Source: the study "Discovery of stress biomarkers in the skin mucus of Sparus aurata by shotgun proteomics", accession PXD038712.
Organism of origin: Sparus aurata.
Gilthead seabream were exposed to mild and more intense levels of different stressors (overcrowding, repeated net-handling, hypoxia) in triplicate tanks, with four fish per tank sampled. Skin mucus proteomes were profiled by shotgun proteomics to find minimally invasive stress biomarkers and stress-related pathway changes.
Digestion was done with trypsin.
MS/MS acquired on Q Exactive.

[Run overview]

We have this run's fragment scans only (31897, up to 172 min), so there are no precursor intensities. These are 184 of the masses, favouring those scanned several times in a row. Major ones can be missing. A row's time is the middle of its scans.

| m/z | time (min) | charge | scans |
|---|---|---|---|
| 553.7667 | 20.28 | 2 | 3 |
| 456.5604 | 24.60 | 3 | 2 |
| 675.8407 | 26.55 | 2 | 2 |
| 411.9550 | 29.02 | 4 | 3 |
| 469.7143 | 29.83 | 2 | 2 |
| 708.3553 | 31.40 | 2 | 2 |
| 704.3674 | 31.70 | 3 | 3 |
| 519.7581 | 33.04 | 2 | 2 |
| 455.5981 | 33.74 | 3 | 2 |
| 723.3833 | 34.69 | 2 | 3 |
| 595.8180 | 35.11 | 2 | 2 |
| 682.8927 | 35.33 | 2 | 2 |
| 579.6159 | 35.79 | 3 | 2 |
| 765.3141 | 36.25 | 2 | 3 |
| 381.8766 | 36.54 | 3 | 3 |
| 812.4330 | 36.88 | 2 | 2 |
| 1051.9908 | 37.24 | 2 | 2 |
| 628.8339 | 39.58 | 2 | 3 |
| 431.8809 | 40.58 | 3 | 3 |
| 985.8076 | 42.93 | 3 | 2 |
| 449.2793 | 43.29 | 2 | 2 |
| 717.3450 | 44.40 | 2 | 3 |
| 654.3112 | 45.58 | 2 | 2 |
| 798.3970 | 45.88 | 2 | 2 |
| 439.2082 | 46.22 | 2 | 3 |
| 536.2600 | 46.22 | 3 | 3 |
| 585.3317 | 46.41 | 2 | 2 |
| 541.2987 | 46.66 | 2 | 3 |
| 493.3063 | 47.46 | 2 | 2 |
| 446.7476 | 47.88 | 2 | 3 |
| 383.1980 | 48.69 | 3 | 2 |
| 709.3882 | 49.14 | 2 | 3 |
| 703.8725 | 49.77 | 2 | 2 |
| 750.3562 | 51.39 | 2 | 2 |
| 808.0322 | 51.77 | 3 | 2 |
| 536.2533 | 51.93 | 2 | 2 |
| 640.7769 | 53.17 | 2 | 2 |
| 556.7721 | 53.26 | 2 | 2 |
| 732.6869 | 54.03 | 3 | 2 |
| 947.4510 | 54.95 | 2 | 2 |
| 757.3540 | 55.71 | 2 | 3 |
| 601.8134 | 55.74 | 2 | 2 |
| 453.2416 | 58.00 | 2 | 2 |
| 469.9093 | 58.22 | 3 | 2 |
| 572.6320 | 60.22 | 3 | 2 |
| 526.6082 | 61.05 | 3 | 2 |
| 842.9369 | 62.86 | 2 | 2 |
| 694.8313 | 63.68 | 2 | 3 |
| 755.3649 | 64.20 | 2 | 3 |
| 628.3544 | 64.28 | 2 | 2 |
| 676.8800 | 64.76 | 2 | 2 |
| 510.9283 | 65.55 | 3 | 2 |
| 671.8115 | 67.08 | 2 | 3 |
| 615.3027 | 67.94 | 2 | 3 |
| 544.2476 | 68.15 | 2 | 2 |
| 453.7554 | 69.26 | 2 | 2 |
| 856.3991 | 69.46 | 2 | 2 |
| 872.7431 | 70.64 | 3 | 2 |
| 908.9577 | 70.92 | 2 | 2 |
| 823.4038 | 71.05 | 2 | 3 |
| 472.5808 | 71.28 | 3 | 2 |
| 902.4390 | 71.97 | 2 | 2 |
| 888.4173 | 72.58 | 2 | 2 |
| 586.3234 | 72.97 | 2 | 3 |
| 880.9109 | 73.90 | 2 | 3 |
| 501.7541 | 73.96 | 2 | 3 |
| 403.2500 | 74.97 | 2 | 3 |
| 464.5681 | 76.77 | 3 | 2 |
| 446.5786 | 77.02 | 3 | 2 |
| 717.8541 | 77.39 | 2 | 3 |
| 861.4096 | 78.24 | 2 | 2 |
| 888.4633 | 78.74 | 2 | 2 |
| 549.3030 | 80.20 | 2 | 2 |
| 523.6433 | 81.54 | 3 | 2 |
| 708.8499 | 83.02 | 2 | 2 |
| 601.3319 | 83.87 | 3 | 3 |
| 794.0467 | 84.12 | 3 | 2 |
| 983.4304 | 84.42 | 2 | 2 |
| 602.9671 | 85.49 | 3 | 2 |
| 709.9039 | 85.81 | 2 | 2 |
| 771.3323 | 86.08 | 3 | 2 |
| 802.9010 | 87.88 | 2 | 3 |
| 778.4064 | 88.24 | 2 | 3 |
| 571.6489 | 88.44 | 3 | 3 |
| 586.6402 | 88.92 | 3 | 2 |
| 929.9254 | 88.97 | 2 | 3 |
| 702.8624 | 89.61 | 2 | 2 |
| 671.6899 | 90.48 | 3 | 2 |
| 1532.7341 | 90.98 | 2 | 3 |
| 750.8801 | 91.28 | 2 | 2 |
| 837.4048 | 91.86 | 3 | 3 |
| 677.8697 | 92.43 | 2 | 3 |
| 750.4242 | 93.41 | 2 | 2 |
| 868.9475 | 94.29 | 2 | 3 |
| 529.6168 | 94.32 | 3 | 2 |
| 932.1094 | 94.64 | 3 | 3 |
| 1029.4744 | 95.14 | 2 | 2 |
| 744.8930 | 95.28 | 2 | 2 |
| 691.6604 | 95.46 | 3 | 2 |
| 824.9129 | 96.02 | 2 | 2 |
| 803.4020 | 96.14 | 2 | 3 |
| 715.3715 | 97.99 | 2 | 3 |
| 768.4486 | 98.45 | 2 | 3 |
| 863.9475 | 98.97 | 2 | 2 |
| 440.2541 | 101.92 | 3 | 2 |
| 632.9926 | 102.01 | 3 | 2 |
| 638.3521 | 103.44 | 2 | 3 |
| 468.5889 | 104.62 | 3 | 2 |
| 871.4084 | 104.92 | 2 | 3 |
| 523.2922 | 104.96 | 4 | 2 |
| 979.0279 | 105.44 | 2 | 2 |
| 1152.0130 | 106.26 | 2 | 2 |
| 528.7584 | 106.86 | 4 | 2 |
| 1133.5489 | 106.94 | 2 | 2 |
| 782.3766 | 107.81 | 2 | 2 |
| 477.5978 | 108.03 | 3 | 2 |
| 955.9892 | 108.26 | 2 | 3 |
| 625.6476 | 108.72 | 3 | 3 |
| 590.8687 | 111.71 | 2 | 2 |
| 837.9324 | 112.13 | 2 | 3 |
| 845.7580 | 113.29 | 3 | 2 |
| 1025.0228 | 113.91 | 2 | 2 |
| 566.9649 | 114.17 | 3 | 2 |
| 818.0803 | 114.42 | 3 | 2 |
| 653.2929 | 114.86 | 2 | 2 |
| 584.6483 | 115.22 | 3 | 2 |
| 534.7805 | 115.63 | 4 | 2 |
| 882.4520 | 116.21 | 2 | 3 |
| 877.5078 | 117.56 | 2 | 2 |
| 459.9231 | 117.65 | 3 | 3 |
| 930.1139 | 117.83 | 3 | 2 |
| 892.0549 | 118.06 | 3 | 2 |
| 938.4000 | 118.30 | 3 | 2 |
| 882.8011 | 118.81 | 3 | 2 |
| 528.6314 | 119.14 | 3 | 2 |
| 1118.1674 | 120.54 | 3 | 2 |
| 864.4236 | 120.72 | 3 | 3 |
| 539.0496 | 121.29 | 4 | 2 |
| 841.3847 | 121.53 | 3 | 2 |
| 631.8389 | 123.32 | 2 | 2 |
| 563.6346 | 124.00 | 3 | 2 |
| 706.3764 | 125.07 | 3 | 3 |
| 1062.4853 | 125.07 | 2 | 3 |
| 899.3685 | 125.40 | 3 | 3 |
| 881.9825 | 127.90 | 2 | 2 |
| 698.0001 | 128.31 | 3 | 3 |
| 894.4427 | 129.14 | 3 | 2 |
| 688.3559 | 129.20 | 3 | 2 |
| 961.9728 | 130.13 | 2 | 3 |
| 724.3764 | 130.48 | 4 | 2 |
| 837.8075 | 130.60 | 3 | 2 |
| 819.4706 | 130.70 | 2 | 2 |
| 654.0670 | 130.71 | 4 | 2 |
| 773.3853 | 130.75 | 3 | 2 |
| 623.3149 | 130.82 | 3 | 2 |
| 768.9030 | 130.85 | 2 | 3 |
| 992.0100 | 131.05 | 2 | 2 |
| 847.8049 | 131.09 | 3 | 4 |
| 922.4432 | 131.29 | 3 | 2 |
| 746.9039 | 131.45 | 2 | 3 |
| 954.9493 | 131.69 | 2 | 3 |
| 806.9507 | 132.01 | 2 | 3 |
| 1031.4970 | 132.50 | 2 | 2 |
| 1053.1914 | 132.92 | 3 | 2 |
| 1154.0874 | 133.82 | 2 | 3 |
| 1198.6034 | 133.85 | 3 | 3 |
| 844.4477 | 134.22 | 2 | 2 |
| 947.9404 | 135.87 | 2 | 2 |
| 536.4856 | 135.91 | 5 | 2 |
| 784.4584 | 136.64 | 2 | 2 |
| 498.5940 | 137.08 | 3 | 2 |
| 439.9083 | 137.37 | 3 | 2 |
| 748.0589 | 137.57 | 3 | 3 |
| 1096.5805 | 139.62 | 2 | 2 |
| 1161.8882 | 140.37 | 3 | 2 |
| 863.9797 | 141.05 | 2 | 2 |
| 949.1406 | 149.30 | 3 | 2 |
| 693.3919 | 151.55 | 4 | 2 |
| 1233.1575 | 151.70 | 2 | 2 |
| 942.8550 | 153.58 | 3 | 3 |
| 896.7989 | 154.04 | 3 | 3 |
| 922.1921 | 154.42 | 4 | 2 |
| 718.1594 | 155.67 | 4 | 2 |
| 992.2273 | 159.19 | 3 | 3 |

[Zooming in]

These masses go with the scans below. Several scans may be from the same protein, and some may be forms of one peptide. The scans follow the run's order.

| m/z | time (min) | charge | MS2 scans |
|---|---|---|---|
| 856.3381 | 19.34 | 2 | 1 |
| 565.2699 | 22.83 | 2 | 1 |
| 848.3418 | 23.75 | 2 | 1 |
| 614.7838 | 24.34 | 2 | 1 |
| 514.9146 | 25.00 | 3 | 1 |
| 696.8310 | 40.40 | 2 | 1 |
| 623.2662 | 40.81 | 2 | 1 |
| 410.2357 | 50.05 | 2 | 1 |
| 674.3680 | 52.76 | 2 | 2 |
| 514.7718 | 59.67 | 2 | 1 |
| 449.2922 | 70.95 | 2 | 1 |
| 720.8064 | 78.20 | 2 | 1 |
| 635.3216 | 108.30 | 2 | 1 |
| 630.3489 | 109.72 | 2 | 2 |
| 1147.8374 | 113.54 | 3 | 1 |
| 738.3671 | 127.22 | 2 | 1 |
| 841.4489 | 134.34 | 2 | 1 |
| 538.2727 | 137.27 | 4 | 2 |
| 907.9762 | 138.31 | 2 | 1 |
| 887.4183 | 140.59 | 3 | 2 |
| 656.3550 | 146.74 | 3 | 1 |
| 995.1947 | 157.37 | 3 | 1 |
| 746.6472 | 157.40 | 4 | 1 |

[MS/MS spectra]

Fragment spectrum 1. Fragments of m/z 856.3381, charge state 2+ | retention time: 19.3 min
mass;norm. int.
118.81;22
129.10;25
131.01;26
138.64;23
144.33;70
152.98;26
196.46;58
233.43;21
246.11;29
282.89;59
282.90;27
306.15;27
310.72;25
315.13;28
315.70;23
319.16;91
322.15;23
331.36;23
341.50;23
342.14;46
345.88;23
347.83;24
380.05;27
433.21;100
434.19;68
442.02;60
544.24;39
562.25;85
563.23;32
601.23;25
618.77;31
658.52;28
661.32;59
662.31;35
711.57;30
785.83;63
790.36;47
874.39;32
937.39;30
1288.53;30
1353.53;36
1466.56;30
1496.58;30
Labelled peaks:
319.16 → y3 +GDK
433.21 → y4 +N
562.25 → y5 +E
661.32 → y6 +V
790.36 → y7 +E
937.39 → y8 +M[Oxidation]
246.11 → b3 +TGS
129.10 → y1-H2O
544.24 → y5-H2O
1288.53 → y12-CH4SO
342.14 → b4-H2O
Top candidate: TGSNGNDEM[Oxidation]EVENGDK
Confidence in the match: good, 90%
From: peptidylprolyl isomerase (FKBP4, A0A671VQE1)

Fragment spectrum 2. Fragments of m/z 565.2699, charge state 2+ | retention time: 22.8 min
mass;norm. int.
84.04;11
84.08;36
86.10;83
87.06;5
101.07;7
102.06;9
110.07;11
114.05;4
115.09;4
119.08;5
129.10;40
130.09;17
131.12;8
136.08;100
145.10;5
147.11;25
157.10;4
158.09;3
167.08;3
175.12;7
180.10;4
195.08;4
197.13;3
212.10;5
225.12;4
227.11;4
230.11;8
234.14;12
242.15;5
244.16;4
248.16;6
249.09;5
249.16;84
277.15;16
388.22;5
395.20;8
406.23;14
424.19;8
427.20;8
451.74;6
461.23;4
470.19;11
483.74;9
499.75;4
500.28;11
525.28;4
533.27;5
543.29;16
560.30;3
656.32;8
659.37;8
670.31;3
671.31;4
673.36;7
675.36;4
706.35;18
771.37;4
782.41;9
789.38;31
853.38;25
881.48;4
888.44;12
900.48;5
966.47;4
Labelled peaks:
147.11 → y1 +K
248.16 → y2 +T
406.23 → y4 +GT
543.29 → y5 +H
706.35 → y6 +Y
853.38 → y7 +M[Oxidation]
427.20 → y7++
966.47 → y8 +I
483.74 → y8++
277.15 → b2 +YI
424.19 → b3 +M[Oxidation]
129.10 → y1-H2O
130.09 → y1-NH3
388.22 → y4-H2O
525.28 → y5-H2O
789.38 → y7-CH4SO
395.20 → y7-CH4SO++
451.74 → y8-CH4SO++
249.16 → a2
533.27 → parent-CH4SO++
84.08 → immonium K-NH3
86.10 → immonium L/I
110.07 → immonium H
136.08 → immonium Y
Top candidate: YIM[Oxidation]YHGTTK
Confidence in the match: firm, 99%
From: a variant or close relative of Grass carp reovirus (GCRV)-induced gene 2i (A0A671XFE0)

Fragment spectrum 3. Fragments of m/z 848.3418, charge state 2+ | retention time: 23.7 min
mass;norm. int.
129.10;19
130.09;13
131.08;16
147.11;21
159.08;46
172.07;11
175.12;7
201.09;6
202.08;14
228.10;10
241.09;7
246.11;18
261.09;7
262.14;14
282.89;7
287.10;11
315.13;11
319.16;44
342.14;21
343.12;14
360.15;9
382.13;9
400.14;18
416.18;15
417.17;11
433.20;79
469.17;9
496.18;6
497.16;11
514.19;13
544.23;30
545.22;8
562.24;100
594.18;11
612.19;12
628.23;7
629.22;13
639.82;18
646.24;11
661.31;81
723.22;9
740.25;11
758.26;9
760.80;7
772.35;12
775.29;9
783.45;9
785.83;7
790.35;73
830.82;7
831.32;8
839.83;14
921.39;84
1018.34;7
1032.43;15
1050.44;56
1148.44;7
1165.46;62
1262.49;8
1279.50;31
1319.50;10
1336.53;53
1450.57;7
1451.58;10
Against scan 1, this peptide measures about 15.99 Da lighter. Recurring here: scan 1's b3, y3, y4, y5, y6 and y7. Shifted by that mass: that scan's y8 to 921.39.
Labelled peaks:
147.11 → y1 +K
262.14 → y2 +D
319.16 → y3 +G
433.20 → y4 +N
562.24 → y5 +E
661.31 → y6 +V
790.35 → y7 +E
921.39 → y8 +M
1050.44 → y9 +E
1165.46 → y10 +D
1279.50 → y11 +N
1336.53 → y12 +G
1450.57 → y13 +N
159.08 → b2 +TG
246.11 → b3 +S
360.15 → b4 +N
417.17 → b5 +G
646.24 → b7 +ND
775.29 → b8 +E
129.10 → y1-H2O
130.09 → y1-NH3
416.18 → y4-NH3
544.23 → y5-H2O
545.22 → y5-NH3
772.35 → y7-H2O
1032.43 → y9-H2O
1148.44 → y10-NH3
1262.49 → y11-NH3
1319.50 → y12-NH3
760.80 → y14-NH3++
228.10 → b3-H2O
342.14 → b4-H2O
343.12 → b4-NH3
400.14 → b5-NH3
514.19 → b6-NH3
628.23 → b7-H2O
629.22 → b7-NH3
758.26 → b8-NH3
1018.34 → b10-NH3
131.08 → a2
839.83 → parent-NH3++
172.07 → int. NG
202.08 → int. SN
261.09 → int. EM
287.10 → int. GND
1451.58 → y13 isotope
Top candidate: TGSNGNDEMEVENGDK
Confidence in the match: firm, 99%
From: peptidylprolyl isomerase (FKBP4, A0A671VQE1)

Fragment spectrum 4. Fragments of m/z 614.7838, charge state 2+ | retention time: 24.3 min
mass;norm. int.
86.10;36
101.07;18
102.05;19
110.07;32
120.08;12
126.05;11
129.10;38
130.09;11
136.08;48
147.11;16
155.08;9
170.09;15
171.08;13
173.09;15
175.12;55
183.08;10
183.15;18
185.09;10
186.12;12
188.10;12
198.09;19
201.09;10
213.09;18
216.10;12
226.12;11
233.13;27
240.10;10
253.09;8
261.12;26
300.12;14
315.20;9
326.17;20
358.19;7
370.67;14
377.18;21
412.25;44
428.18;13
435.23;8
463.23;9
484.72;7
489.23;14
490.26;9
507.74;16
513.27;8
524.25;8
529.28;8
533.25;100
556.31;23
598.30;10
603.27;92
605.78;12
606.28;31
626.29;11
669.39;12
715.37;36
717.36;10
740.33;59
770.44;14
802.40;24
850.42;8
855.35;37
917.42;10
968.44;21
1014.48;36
Labelled peaks:
175.12 → y1 +R
377.18 → y3 +SD
603.27 → y5 +PE
740.33 → y6 +H
370.67 → y6++
855.35 → y7 +D
428.18 → y7++
968.44 → y8 +I
484.72 → y8++
533.25 → y9++ +P
261.12 → b2 +YP
489.23 → b4 +ID
626.29 → b5 +H
524.25 → y9-H2O++
233.13 → a2
598.30 → a5
605.78 → parent-H2O++
253.09 → int. DH
326.17 → int. PID
463.23 → int. PIDH
86.10 → immonium L/I
102.05 → immonium E
110.07 → immonium H
136.08 → immonium Y
Top candidate: YPIDHPESDR
Confidence in the match: firm, 99%
From: Grass carp reovirus (GCRV)-induced gene 2i (A0A671XFE0)
Likely co-fragmented peptide: EAEQTLGSPPAK, 2+, precursor 614.31. Ions: y1 147.11, b2 201.09, y3 315.20, y4 412.25, y6 556.31, y7 669.39, y8 770.44

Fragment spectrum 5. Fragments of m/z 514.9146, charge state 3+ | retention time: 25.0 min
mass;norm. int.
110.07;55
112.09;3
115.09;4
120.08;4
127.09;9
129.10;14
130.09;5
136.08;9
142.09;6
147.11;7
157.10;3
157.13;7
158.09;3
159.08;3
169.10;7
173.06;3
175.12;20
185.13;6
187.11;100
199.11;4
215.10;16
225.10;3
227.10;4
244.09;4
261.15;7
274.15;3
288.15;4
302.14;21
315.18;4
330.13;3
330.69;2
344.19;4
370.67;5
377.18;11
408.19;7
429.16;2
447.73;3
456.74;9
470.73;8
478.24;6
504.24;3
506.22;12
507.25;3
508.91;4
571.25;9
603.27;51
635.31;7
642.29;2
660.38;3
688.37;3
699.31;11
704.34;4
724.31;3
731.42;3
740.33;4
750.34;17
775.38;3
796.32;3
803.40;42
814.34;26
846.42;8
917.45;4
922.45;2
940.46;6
Against scan 4, this peptide measures about 314.17 Da heavier. Shared peaks include scan 4's y1, y3, y5, y6 and y6++. Shifted by that mass: scan 4's b4 to 803.40 (b7 here), b5 to 940.46 (b8 here).
Labelled peaks:
175.12 → y1 +R
377.18 → y3 +SD
506.22 → y4 +E
603.27 → y5 +P
302.14 → y5++
740.33 → y6 +H
370.67 → y6++
159.08 → b2 +AS
315.18 → b3 +R
158.09 → b3++
478.24 → b4 +Y
288.15 → b5++ +P
688.37 → b6 +I
803.40 → b7 +D
940.46 → b8 +H
470.73 → b8++
922.45 → b8-H2O
660.38 → a6
508.91 → parent-H2O+++
199.11 → int. PE-CO
227.10 → int. PE
429.16 → int. PESD
110.07 → immonium H
112.09 → immonium R-NH3
136.08 → immonium Y
Top candidate: ASRYPIDHPESDR
Confidence in the match: firm, 99%
From: Grass carp reovirus (GCRV)-induced gene 2i (A0A671XFE0)
Likely co-fragmented peptide: LAAAAEEVEK, 2+, precursor 515.77. Ions: y1 147.11, b2 185.13, y6 704.34, y7 775.38, y8 846.42, y9 917.45

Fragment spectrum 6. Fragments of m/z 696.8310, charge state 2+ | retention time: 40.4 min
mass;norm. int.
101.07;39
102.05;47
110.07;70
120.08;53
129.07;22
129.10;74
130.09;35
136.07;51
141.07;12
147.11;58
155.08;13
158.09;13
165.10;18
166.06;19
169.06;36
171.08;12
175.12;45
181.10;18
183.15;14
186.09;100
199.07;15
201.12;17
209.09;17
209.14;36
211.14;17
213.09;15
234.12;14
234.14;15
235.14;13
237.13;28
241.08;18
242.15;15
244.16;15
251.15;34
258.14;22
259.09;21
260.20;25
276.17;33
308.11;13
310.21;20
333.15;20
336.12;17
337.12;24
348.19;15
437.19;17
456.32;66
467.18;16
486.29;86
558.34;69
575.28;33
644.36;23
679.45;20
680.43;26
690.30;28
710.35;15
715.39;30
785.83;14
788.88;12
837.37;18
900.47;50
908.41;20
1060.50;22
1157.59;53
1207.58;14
Labelled peaks:
147.11 → y1 +K
486.29 → y4 +PLE
644.36 → y6 +GT
715.39 → y7 +A
900.47 → y9 +GQ
1060.50 → y10 +C[Carbamidomethyl]
1207.58 → y11 +F
186.09 → b2 +GQ
333.15 → b3 +F
129.10 → y1-H2O
130.09 → y1-NH3
258.14 → y2-H2O
169.06 → b2-NH3
158.09 → a2
101.07 → immonium Q
102.05 → immonium E
120.08 → immonium F
Top candidate: GQFC[Carbamidomethyl]GQAGTPLEK
Confidence in the match: firm, 99%
From: Choline transporter-like protein 2 (SLC44A2, A0A671XQC4)

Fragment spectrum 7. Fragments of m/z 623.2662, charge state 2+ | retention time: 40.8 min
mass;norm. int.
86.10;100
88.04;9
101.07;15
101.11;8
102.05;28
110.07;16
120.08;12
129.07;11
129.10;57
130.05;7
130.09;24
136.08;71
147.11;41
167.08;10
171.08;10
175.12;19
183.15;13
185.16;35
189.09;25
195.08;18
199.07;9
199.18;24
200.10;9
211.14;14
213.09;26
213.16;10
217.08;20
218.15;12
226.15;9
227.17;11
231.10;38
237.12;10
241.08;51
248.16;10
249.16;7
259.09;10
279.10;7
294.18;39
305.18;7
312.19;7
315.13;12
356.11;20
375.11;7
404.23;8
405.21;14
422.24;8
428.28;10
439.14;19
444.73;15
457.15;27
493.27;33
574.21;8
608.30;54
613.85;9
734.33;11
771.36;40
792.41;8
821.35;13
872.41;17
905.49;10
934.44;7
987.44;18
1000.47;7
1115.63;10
Labelled peaks:
147.11 → y1 +K
294.18 → y2 +F
422.24 → y3 +Q
493.27 → y4 +A
608.30 → y5 +D
771.36 → y6 +Y
872.41 → y7 +T
987.44 → y8 +D
259.09 → b2 +EE
129.10 → y1-H2O
130.09 → y1-NH3
404.23 → y3-H2O
405.21 → y3-NH3
241.08 → b2-H2O
356.11 → b3-H2O
457.15 → b4-H2O
102.05 → a1
231.10 → a2
189.09 → int. DT-CO
199.07 → int. DT-H2O
200.10 → int. AQ
217.08 → int. DT
279.10 → int. YD
315.13 → int. DAQ
88.04 → immonium D
101.07 → immonium Q
101.11 → immonium K
120.08 → immonium F
136.08 → immonium Y
Top candidate: EEDTYDAQFK
Confidence in the match: firm, 99%
From: Serpin B6 (LOC115569722, A0A671Z2S3)

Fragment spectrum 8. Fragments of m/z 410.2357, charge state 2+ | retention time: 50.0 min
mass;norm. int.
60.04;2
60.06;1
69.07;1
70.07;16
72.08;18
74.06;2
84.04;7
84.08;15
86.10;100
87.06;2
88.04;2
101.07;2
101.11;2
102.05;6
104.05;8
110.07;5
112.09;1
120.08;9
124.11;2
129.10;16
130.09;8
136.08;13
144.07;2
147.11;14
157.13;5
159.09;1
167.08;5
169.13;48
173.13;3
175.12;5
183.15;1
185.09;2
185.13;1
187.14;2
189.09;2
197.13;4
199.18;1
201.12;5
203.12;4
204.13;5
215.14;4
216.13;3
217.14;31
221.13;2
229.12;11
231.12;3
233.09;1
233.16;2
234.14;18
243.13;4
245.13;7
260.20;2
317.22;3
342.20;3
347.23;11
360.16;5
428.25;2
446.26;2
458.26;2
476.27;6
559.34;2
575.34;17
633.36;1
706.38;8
Labelled peaks:
147.11 → y1 +K
234.14 → y2 +S
347.23 → y3 +L
476.27 → y4 +E
575.34 → y5 +V
706.38 → y6 +M
245.13 → b2 +LM
129.10 → y1-H2O
130.09 → y1-NH3
216.13 → y2-H2O
458.26 → y4-H2O
217.14 → a2
173.13 → int. LS-CO
201.12 → int. LS
203.12 → int. MV-CO
215.14 → int. EL-CO
229.12 → int. VE
231.12 → int. MV
243.13 → int. EL
342.20 → int. VEL
360.16 → int. MVE
60.04 → immonium S
72.08 → immonium V
84.04 → immonium E-H2O
84.08 → immonium K-NH3
86.10 → immonium L/I
101.11 → immonium K
102.05 → immonium E
104.05 → immonium M
Top candidate: LMVELSK
Confidence in the match: good, 95%
From: T-complex protein 1 subunit epsilon (CCT5, A0A671XH78)

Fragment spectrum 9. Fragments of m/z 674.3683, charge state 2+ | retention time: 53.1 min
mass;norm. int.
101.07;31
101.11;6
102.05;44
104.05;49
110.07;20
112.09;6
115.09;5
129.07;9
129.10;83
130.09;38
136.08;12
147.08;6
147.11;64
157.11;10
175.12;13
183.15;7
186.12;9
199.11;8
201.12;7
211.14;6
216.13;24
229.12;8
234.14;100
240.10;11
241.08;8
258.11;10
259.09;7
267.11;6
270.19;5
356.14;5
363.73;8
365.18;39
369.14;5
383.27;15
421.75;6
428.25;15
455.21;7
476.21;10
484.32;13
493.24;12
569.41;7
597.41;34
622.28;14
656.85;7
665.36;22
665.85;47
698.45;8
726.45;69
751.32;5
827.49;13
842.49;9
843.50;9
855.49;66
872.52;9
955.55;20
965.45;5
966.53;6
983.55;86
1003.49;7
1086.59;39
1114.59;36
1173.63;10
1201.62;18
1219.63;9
Labelled peaks:
147.11 → y1 +K
234.14 → y2 +S
365.18 → y3 +M
493.24 → y4 +Q
622.28 → y5 +E
751.32 → y6 +E
965.45 → y8 +TL
270.19 → b2 +RI
383.27 → b3 +I
484.32 → b4 +T
597.41 → b5 +L
726.45 → b6 +E
363.73 → b6++
855.49 → b7 +E
428.25 → b7++
983.55 → b8 +Q
1114.59 → b9 +M
1201.62 → b10 +S
129.10 → y1-H2O
130.09 → y1-NH3
216.13 → y2-H2O
476.21 → y4-NH3
966.53 → b8-NH3
569.41 → a5
698.45 → a6
827.49 → a7
955.55 → a8
1086.59 → a9
1173.63 → a10
665.36 → parent-H2O++
665.85 → parent-NH3++
240.10 → int. EQ-H2O
241.08 → int. EE-H2O
258.11 → int. EQ
259.09 → int. EE
101.07 → immonium Q
101.11 → immonium K
102.05 → immonium E
104.05 → immonium M
112.09 → immonium R-NH3
Top candidate: RIITLEEQMSK
Confidence in the match: firm, 99%
From: Coronin (CORO1C, A0A671X2Y6)

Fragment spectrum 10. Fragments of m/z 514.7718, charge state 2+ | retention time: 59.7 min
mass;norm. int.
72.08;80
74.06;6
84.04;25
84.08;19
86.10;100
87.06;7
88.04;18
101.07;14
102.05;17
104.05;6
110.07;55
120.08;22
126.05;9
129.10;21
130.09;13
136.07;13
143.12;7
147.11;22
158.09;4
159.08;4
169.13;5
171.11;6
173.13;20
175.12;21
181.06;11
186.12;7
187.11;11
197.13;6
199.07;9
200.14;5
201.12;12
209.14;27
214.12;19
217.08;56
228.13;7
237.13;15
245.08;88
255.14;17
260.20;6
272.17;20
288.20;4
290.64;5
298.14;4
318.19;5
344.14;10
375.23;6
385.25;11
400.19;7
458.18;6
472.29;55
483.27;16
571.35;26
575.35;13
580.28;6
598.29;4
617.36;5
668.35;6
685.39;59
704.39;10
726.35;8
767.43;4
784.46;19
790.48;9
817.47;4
Labelled peaks:
175.12 → y1 +R
272.17 → y2 +P
385.25 → y3 +L
472.29 → y4 +S
571.35 → y5 +V
685.39 → y6 +N
784.46 → y7 +V
245.08 → b2 +DE
344.14 → b3 +V
458.18 → b4 +N
158.09 → y1-NH3
255.14 → y2-NH3
228.13 → y4-NH3++
88.04 → a1
217.08 → a2
173.13 → int. SL-CO
186.12 → int. VN-CO
187.11 → int. VS
201.12 → int. SL
214.12 → int. VN
72.08 → immonium V
84.04 → immonium E-H2O
86.10 → immonium L/I
87.06 → immonium N
102.05 → immonium E
Top candidate: DEVNVSLPR
Confidence in the match: firm, 99%
From: Serpin B6 (LOC115569722, A0A671Z2S3)
Likely co-fragmented peptide: NREPTQLESLSIR, 3+, precursor 514.95. Ions: y2 288.20, y3 375.23, b3 400.19, y5 575.35, b5 598.29, y6 704.39, b6 726.35, y7 817.47

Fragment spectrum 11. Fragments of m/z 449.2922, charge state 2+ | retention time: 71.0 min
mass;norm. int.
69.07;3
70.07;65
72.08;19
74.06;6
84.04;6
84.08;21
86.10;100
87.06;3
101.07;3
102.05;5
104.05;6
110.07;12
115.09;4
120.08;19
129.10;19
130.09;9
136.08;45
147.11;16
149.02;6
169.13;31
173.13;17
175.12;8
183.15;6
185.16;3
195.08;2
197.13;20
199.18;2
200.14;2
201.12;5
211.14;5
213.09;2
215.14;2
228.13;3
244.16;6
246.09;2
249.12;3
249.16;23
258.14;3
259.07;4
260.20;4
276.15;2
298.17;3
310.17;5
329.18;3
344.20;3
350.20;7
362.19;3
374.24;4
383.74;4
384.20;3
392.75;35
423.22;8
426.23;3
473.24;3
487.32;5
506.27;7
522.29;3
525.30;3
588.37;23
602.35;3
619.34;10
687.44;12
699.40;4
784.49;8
Labelled peaks:
147.11 → y1 +K
260.20 → y2 +L
374.24 → y3 +N
487.32 → y4 +L
244.16 → y4++
588.37 → y5 +T
687.44 → y6 +V
784.49 → y7 +P
392.75 → y7++
211.14 → b2 +IP
129.10 → y1-H2O
130.09 → y1-NH3
383.74 → y7-H2O++
183.15 → a2
169.13 → int. PV-CO
173.13 → int. VT-CO
197.13 → int. PV
200.14 → int. LN-CO
201.12 → int. VT
215.14 → int. TL
228.13 → int. LN
298.17 → int. PVT
329.18 → int. TLN
525.30 → int. PVTLN
70.07 → immonium P
72.08 → immonium V
74.06 → immonium T
84.08 → immonium K-NH3
86.10 → immonium L/I
87.06 → immonium N
Top candidate: IPVTLNLK
Confidence in the match: firm, 99%
From: palmitoyl-protein hydrolase (LYPLA2, A0A671YU28)

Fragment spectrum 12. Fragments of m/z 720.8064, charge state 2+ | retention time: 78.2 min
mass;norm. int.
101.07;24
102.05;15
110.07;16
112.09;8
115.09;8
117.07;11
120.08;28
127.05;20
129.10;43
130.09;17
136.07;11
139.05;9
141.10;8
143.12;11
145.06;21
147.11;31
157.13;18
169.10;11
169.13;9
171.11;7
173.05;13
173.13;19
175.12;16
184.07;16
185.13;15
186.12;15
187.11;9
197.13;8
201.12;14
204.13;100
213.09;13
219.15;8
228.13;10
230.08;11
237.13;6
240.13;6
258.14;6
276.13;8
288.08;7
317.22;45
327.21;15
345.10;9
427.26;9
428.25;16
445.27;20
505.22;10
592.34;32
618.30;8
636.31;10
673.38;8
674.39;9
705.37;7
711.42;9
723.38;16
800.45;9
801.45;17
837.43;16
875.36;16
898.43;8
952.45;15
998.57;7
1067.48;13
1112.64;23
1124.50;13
Labelled peaks:
147.11 → y1 +K
204.13 → y2 +G
317.22 → y3 +I
445.27 → y4 +Q
592.34 → y5 +F
723.38 → y6 +M
837.43 → y7 +N
952.45 → y8 +D
1067.48 → y9 +D
1124.50 → y10 +G
145.06 → b2 +GS
129.10 → y1-H2O
130.09 → y1-NH3
186.12 → y2-H2O
187.11 → y2-NH3
427.26 → y4-H2O
428.25 → y4-NH3
127.05 → b2-H2O
184.07 → b3-H2O
117.07 → a2
143.12 → int. IG-CO
171.11 → int. IG
173.05 → int. GN[Deamidated]
230.08 → int. DN
276.13 → int. FQ
288.08 → int. N[Deamidated]GD
345.10 → int. DDN
101.07 → immonium Q
120.08 → immonium F
Top candidate: GSGN[Deamidated]GDDNMFQIGK
Confidence in the match: firm, 98%
From: Activated RNA polymerase II transcriptional coactivator p15 (sub1, A0A671VEF8)

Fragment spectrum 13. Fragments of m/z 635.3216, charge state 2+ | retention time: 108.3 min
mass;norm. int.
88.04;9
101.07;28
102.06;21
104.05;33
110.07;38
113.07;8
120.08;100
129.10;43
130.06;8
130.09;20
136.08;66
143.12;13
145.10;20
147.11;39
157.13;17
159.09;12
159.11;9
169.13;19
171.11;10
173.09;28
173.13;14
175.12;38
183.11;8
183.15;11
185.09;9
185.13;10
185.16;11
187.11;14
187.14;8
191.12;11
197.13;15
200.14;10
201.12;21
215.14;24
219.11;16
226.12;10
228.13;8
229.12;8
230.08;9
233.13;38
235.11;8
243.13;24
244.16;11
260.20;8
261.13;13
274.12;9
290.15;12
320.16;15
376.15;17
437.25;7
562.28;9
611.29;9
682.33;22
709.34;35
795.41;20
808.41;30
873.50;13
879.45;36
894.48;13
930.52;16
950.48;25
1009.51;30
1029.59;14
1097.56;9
Labelled peaks:
175.12 → y1 +R
562.28 → y4 +QQM
709.34 → y5 +F
808.41 → y6 +V
879.45 → y7 +A
950.48 → y8 +A
1097.56 → y9 +F
173.09 → b2 +TA
320.16 → b3 +F
145.10 → a2
290.15 → int. AFA
101.07 → immonium Q
104.05 → immonium M
120.08 → immonium F
Top candidate: TAFAAVFQQMR
Confidence in the match: firm, 99%
From: Tripartite motif containing 25 (LOC115588165, A0A671TF13)

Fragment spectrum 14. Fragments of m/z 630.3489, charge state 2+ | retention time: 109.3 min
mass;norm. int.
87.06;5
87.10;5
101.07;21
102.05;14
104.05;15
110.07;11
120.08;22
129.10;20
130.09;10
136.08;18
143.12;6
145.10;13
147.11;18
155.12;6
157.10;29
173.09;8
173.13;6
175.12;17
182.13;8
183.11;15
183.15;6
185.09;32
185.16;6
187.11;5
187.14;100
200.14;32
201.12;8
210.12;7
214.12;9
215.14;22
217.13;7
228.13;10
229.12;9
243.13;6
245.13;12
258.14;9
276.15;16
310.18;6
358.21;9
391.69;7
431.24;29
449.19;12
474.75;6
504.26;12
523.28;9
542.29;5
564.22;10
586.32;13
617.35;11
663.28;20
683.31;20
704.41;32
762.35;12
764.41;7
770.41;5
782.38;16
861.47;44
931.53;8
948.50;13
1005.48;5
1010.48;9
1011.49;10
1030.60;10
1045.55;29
Labelled peaks:
147.11 → y1 +K
276.15 → y2 +E
504.26 → y4 +LD
617.35 → y5 +I
764.41 → y6 +F
861.47 → y7 +P
431.24 → y7++
948.50 → y8 +S
474.75 → y8++
1045.55 → y9 +P
523.28 → y9++
215.14 → b2 +TL
129.10 → y1-H2O
130.09 → y1-NH3
258.14 → y2-H2O
187.14 → a2
358.21 → int. PFI
542.29 → int. PSPFI
586.32 → int. PFILD
102.05 → immonium E
120.08 → immonium F
Top candidate: TLPSPFILDEK
Confidence in the match: firm, 99%
From: UDP-N-acetylglucosamine pyrophosphorylase 1, like 1 (UAP1L1, A0A671YFM0)
Likely co-fragmented peptide: NRDPAEVVELVVDNC[Carbamidomethyl]R, 3+, precursor 628.98. Ions: y1 175.12, y3 449.19, y4 564.22, y5 663.28, b6 683.31, y6 762.35, b7 782.38, b9 1010.48

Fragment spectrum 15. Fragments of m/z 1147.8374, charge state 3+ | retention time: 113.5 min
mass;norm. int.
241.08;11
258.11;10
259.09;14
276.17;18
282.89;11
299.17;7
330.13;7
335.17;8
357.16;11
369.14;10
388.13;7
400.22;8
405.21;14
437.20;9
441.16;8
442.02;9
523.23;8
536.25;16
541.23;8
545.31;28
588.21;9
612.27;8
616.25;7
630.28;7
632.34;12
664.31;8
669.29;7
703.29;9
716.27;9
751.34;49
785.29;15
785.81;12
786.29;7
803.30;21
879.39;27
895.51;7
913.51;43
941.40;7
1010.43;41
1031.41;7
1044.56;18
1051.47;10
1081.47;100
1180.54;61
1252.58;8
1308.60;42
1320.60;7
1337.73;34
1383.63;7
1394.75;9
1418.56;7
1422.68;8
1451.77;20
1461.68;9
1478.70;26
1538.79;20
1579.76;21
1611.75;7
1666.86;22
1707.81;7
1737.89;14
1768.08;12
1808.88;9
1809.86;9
Labelled peaks:
276.17 → y2 +TR
405.21 → y3 +E
536.25 → y4 +M
664.31 → y5 +Q
751.34 → y6 +S
879.39 → y7 +Q
1010.43 → y8 +M
1081.47 → y9 +A
541.23 → y9++
1180.54 → y10 +V
1308.60 → y11 +Q
1478.70 → y13 +GL
1579.76 → y14 +T
1707.81 → y15 +Q
330.13 → b3 +EAE
588.21 → b5 +EE
716.27 → b6 +Q
803.30 → b7 +S
1418.56 → b12
1461.68 → y13-NH3
441.16 → b4-H2O
785.29 → b7-H2O
241.08 → int. EE-H2O
258.11 → int. EQ
259.09 → int. EE
299.17 → int. GLQ
357.16 → int. PMQ
388.13 → int. EEE
400.22 → int. QTGL
616.25 → int. PMQMQ
703.29 → int. PMQMQS
Top candidate: EAEEEQSPMQMQSQTQTGLQVAMQSQMETR
Confidence in the match: good, 95%
From: Serpin B6 (LOC115569722, A0A671Z2S3)

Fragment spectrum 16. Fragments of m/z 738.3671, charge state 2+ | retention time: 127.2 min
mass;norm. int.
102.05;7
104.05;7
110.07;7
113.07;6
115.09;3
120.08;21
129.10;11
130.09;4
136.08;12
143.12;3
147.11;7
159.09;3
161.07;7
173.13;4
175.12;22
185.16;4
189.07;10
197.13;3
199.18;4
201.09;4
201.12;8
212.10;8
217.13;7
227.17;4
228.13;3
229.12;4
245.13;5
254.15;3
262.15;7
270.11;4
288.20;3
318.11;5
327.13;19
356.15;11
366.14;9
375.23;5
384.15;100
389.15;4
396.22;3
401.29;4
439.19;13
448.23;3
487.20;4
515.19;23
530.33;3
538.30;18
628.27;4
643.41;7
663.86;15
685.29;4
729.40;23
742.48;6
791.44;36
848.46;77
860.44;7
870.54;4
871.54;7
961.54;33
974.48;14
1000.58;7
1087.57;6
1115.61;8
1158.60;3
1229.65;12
Labelled peaks:
175.12 → y1 +R
262.15 → y2 +S
375.23 → y3 +L
538.30 → y4 +Y
791.44 → y7 +PGV
396.22 → y7++
848.46 → y8 +G
961.54 → y9 +L
270.11 → b3 +[Gln->pyro-Glu]-QSA
327.13 → b4 +G
384.15 → b5 +G
515.19 → b6 +M
628.27 → b7 +L
685.29 → b8 +G
366.14 → b5-H2O
356.15 → a5
487.20 → a6
161.07 → int. GM-CO
173.13 → int. LS-CO
189.07 → int. GM
201.12 → int. LS
212.10 → int. GPG
254.15 → int. PGV
104.05 → immonium M
136.08 → immonium Y
Top candidate: [Gln->pyro-Glu]-QSAGGMLGPGVYLSR
Confidence in the match: firm, 99%
From: a variant or close relative of Grass carp reovirus (GCRV)-induced gene 2i (A0A671XFE0)

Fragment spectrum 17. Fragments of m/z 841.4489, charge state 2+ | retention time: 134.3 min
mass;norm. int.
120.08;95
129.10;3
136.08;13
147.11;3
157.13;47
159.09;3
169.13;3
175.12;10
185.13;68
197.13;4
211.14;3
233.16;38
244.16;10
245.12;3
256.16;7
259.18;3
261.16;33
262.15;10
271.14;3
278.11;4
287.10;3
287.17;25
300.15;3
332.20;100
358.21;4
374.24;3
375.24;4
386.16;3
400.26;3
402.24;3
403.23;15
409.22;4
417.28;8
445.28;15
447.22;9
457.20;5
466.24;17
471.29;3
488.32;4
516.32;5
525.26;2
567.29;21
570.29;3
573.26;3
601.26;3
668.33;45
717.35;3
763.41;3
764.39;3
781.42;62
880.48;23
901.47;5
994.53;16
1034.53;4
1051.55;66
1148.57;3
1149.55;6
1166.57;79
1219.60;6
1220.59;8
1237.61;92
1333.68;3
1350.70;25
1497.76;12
Labelled peaks:
175.12 → y1 +R
262.15 → y2 +S
409.22 → y3 +F
466.24 → y4 +G
567.29 → y5 +T
668.33 → y6 +T
781.42 → y7 +L
880.48 → y8 +V
994.53 → y9 +N
1051.55 → y10 +G
1166.57 → y11 +D
1237.61 → y12 +A
1350.70 → y13 +L
1497.76 → y14 +F
185.13 → b2 +AI
332.20 → b3 +F
445.28 → b4 +L
516.32 → b5 +A
901.47 → b9
245.12 → y2-NH3
763.41 → y7-H2O
764.39 → y7-NH3
1034.53 → y10-NH3
1148.57 → y11-H2O
1149.55 → y11-NH3
1219.60 → y12-H2O
1220.59 → y12-NH3
1333.68 → y13-NH3
157.13 → a2
417.28 → a4
488.32 → a5
233.16 → int. IF-CO
261.16 → int. IF
271.14 → int. GNV
287.10 → int. DGN
300.15 → int. LAD
374.24 → int. IFL
386.16 → int. DGNV
447.22 → int. FLAD
120.08 → immonium F
Top candidate: AIFLADGNVLTTGFSR
Confidence in the match: firm, 99%
From: Coronin (CORO1C, A0A671X2Y6)

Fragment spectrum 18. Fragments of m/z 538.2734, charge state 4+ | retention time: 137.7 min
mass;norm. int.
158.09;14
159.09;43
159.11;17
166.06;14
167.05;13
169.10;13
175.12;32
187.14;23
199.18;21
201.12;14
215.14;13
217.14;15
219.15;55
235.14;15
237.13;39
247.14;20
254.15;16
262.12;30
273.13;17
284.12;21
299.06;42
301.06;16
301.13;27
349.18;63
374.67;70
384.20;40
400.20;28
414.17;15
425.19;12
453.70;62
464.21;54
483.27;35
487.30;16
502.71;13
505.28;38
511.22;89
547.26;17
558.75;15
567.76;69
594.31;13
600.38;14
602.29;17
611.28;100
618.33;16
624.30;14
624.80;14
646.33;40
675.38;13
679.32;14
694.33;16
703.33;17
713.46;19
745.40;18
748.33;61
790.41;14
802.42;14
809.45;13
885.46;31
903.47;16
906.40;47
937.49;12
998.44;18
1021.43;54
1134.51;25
Labelled peaks:
175.12 → y1 +R
349.18 → y3 +SS
464.21 → y4 +D
611.28 → y5 +F
748.33 → y6 +H
374.67 → y6++
425.19 → y7++ +T
906.40 → y8 +G
453.70 → y8++
1021.43 → y9 +D
511.22 → y9++
1134.51 → y10 +L
567.76 → y10++
624.30 → y11++ +L
703.33 → y13++ +GT
602.29 → y16+++ +HYV
247.14 → b2 +VF
483.27 → b4 +VH
646.33 → b5 +Y
745.40 → b6 +V
802.42 → b7 +G
903.47 → b8 +T
158.09 → y1-NH3
558.75 → y10-H2O++
694.33 → y13-H2O++
885.46 → b8-H2O
219.15 → a2
618.33 → a5
187.14 → int. TL-CO
215.14 → int. TL
237.13 → int. VH
273.13 → int. HY-CO
301.13 → int. HY
384.20 → int. FVH
400.20 → int. VHY
547.26 → int. FVHY
624.80 → y11++ isotope
Top candidate: VFVHYVGTLLDGTHFDSSR
Confidence in the match: firm, 99%
From: peptidylprolyl isomerase (FKBP4, A0A671VQE1)

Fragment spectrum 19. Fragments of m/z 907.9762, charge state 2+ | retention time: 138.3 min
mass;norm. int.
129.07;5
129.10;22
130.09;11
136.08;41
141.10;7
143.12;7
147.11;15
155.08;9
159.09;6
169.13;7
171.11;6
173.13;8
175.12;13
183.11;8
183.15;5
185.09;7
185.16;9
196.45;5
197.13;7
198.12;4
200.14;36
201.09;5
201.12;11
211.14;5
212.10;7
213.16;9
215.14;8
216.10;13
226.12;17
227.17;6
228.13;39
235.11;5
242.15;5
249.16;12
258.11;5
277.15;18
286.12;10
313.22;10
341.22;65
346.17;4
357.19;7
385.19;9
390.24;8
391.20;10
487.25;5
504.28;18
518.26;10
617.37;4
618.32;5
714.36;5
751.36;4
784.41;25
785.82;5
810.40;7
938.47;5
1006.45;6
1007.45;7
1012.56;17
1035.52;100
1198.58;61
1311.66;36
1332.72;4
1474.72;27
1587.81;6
Labelled peaks:
175.12 → y1 +R
810.40 → y7
938.47 → y8 +Q
1035.52 → y9 +P
518.26 → y9++
1198.58 → y10 +Y
1311.66 → y11 +I
1474.72 → y12 +Y
1587.81 → y13 +L
228.13 → b2 +NL
341.22 → b3 +L
504.28 → b4 +Y
617.37 → b5 +I
487.25 → b4-NH3
200.14 → a2
313.22 → a3
173.13 → int. SL-CO
183.11 → int. SL-H2O
198.12 → int. PQ-CO
201.12 → int. SL
216.10 → int. QS
226.12 → int. PQ
227.17 → int. LL
235.11 → int. FS
249.16 → int. LY-CO
277.15 → int. LY
390.24 → int. LLY
136.08 → immonium Y
Top candidate: NLLYIYPQSLNFSSR
Confidence in the match: firm, 99%
From: Dedicator of cytokinesis 6 (DOCK6, A0A671V0T5)

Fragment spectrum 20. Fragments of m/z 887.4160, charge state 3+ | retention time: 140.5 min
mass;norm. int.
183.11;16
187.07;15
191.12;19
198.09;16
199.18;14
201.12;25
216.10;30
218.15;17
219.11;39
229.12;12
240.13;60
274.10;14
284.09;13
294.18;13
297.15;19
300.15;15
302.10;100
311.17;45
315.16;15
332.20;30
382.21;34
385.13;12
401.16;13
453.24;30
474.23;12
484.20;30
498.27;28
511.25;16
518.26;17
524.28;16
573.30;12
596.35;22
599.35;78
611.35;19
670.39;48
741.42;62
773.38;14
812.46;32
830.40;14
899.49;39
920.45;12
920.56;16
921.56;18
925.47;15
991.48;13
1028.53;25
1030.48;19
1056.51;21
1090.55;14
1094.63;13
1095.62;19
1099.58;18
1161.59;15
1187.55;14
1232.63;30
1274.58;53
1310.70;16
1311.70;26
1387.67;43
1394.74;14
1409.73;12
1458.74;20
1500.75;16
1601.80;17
Labelled peaks:
218.15 → y2 +AK
596.35 → y5 +HQI
925.47 → y8 +DVD
1056.51 → y9 +M
1187.55 → y10 +M
1274.58 → y11 +S
1387.67 → y12 +L
1500.75 → y13 +I
1601.80 → y14 +T
1030.48 → y19++
302.10 → b3 +DGE
401.16 → b4 +V
201.12 → y2-NH3
284.09 → b3-H2O
484.20 → b5-H2O
274.10 → a3
297.15 → int. VTN-H2O
315.16 → int. VTN
Top candidate: DGEVTVTNDGATILSMMDVDHQIAK
Confidence in the match: good, 90%
From: T-complex protein 1 subunit epsilon (CCT5, A0A671XH78)

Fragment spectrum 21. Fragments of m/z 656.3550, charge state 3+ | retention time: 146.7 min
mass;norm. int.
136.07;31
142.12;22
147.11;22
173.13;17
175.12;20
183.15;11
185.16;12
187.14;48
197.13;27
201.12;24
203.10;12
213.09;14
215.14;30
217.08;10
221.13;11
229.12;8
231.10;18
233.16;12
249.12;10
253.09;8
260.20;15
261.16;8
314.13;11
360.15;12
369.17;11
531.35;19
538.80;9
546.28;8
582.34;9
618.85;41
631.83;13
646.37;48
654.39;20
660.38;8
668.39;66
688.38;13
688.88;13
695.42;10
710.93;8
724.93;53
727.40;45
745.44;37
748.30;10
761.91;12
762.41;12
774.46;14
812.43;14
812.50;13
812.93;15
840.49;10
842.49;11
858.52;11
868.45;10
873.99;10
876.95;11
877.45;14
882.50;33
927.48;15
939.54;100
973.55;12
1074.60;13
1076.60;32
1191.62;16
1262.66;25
Labelled peaks:
175.12 → y1 +R
582.34 → y4 +FFI
695.42 → y5 +L
842.49 → y6 +F
939.54 → y7 +P
1076.60 → y8 +H
538.80 → y8++
1191.62 → y9 +D
1262.66 → y10 +A
631.83 → y10++
688.38 → y11++ +I
761.91 → y12++ +F
812.43 → y13++ +T
876.95 → y14++ +E
927.48 → y15++ +T
215.14 → b2 +IT
868.45 → y14-NH3++
197.13 → b2-H2O
187.14 → a2
688.88 → y11++ isotope
762.41 → y12++ isotope
812.93 → y13++ isotope
877.45 → y14++ isotope
Top candidate: ITETFIADHPFLFFIR
Confidence in the match: firm, 99%
From: Serpin B6 (LOC115569722, A0A671Z2S3)
Likely co-fragmented peptide: KPITVQGLRDQVLVTDLVDASLLK, 4+, precursor 656.14. Ions: y1 147.11, y2 260.20, y5 531.35, y6 646.37, y7 745.44, y8 858.52, y9 973.55, y10 1074.60

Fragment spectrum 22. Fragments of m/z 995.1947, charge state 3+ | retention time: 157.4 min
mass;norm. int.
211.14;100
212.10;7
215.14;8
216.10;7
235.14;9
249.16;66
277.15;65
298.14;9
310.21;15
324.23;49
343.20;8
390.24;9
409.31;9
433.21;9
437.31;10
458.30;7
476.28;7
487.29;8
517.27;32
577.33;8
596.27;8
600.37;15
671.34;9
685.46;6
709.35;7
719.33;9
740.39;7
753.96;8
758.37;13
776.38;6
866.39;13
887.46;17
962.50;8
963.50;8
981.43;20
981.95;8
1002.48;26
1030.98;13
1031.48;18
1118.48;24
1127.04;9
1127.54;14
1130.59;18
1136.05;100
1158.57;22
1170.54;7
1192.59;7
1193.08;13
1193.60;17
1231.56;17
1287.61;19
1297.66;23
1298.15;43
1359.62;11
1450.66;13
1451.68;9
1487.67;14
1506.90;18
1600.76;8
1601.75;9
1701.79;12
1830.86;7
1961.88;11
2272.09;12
Labelled peaks:
343.20 → y3 +PAR
517.27 → y5 +SS
719.33 → y7 +SD
866.39 → y8 +F
981.43 → y9 +D
1118.48 → y10 +H
1231.56 → y11 +L
1359.62 → y12 +Q
1487.67 → y13 +Q
1600.76 → y14 +L
1701.79 → y15 +T
1830.86 → y16 +E
1961.88 → y17 +M
1030.98 → y18++ +V
1136.05 → y20++ +PI
1192.59 → y21++ +I
1297.66 → y23++ +PL
277.15 → b2 +LY
390.24 → b3 +L
487.29 → b4 +P
600.37 → b5 +L
1127.04 → y20-H2O++
1127.54 → y20-NH3++
249.16 → a2
211.14 → int. LP
215.14 → int. TL
310.21 → int. PIV
324.23 → int. LPL
437.31 → int. LPLI
671.34 → int. PIVMET
1031.48 → y18++ isotope
1193.08 → y21++ isotope
1298.15 → y23++ isotope
1601.75 → y14 isotope
Top candidate: LYLPLIPIVMETLQQLHDFSDSSPAR
Confidence in the match: firm, 99%
From: Dedicator of cytokinesis 6 (DOCK6, A0A671V0T5)

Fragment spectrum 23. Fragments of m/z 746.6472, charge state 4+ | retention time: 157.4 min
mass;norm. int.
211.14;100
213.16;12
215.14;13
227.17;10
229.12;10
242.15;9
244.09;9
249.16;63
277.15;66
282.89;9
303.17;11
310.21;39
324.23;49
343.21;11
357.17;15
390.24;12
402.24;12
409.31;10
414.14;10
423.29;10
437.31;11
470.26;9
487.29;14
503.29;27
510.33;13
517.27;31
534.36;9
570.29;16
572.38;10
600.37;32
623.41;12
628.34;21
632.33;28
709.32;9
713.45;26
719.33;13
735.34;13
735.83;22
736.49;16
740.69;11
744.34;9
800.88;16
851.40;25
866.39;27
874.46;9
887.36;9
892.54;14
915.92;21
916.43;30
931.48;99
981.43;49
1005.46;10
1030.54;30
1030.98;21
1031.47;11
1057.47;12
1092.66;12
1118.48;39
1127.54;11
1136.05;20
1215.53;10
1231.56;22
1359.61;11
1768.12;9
Same neutral mass as scan 22, at another charge and at about the same time. Recurring here: scan 22's y5, y7, y8, y10, y11, y12, y18++ and y20++.
Labelled peaks:
343.21 → y3 +PAR
517.27 → y5 +SS
719.33 → y7 +SD
866.39 → y8 +F
1118.48 → y10 +HD
1231.56 → y11 +L
1359.61 → y12 +Q
744.34 → y13++ +Q
800.88 → y14++ +L
851.40 → y15++ +T
915.92 → y16++ +E
1030.98 → y18++ +VM
1136.05 → y20++ +PI
277.15 → b2 +LY
390.24 → b3 +L
487.29 → b4 +P
600.37 → b5 +L
713.45 → b6 +I
735.34 → y13-H2O++
735.83 → y13-NH3++
1127.54 → y20-NH3++
249.16 → a2
572.38 → a5
211.14 → int. LP
213.16 → int. IV
215.14 → int. TL
227.17 → int. LI
242.15 → int. LQ
310.21 → int. PIV
324.23 → int. LPL
423.29 → int. IPIV
437.31 → int. LPLI
534.36 → int. PLIPI
570.29 → int. PIVME
916.43 → y16++ isotope
Top candidate: LYLPLIPIVMETLQQLHDFSDSSPAR
Confidence in the match: firm, 99%
From: Dedicator of cytokinesis 6 (DOCK6, A0A671V0T5)

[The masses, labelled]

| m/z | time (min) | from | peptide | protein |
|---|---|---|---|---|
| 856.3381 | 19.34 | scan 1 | TGSNGNDEM[Oxidation]EVENGDK | FKBP4 |
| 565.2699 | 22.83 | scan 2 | YIM[Oxidation]YHGTTK | a variant or close relative of Grass carp reovirus (GCRV)-induced gene 2i (A0A671XFE0) |
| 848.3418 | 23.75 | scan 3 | TGSNGNDEMEVENGDK | FKBP4 |
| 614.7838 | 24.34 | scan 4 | YPIDHPESDR | Grass carp reovirus (GCRV)-induced gene 2i (A0A671XFE0) |
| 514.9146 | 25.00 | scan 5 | ASRYPIDHPESDR | Grass carp reovirus (GCRV)-induced gene 2i (A0A671XFE0) |
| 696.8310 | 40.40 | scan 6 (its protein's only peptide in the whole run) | GQFC[Carbamidomethyl]GQAGTPLEK | SLC44A2 (rests on one peptide) |
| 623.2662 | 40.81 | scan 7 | EEDTYDAQFK | Serpin B6 (A0A671Z2S3) |
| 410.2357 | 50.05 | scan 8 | LMVELSK | CCT5 |
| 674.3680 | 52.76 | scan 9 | RIITLEEQMSK | CORO1C |
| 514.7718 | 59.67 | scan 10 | DEVNVSLPR | Serpin B6 (A0A671Z2S3) |
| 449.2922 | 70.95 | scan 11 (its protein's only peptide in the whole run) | IPVTLNLK | LYPLA2 (rests on one peptide) |
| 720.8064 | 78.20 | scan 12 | GSGN[Deamidated]GDDNMFQIGK | sub1 |
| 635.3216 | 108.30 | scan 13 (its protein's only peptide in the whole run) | TAFAAVFQQMR | Tripartite motif containing 25 (A0A671TF13) (rests on one peptide) |
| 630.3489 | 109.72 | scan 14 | TLPSPFILDEK | UAP1L1 |
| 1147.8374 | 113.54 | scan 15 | EAEEEQSPMQMQSQTQTGLQVAMQSQMETR | Serpin B6 (A0A671Z2S3) |
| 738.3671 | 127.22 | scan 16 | [Gln->pyro-Glu]-QSAGGMLGPGVYLSR | a variant or close relative of Grass carp reovirus (GCRV)-induced gene 2i (A0A671XFE0) |
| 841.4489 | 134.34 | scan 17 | AIFLADGNVLTTGFSR | CORO1C |
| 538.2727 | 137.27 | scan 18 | VFVHYVGTLLDGTHFDSSR | FKBP4 |
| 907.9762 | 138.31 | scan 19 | NLLYIYPQSLNFSSR | DOCK6 |
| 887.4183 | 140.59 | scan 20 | DGEVTVTNDGATILSMMDVDHQIAK | CCT5 |
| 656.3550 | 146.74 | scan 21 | ITETFIADHPFLFFIR | Serpin B6 (A0A671Z2S3) |
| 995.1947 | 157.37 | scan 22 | LYLPLIPIVMETLQQLHDFSDSSPAR | DOCK6 |
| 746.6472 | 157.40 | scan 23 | LYLPLIPIVMETLQQLHDFSDSSPAR | DOCK6 |

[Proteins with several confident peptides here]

- Scans 1, 3 and 18: 2 peptides of peptidylprolyl isomerase (FKBP4, A0A671VQE1). These scans cover residues 53-71 and 432-447 of its 455 residues.
- Scans 2, 4, 5 and 16: 4 peptides of Grass carp reovirus (GCRV)-induced gene 2i (A0A671XFE0) or of its close relatives.
- Scans 7, 10, 15 and 21: 4 peptides of Serpin B6 (LOC115569722, A0A671Z2S3). These scans cover residues 71-100, 241-250, 333-341 and 414-429 of its 446 residues.
- Scans 8 and 20: 2 peptides of T-complex protein 1 subunit epsilon (CCT5, A0A671XH78). These scans cover residues 65-96 of its 541 residues.
- Scans 9 and 17: 2 peptides of Coronin (CORO1C, A0A671X2Y6). These scans cover residues 925-940 and 1161-1171 of its 1174 residues.
- Scans 19, 22 and 23: 2 peptides of Dedicator of cytokinesis 6 (DOCK6, A0A671V0T5). These scans cover residues 546-560 and 1229-1254 of its 2098 residues.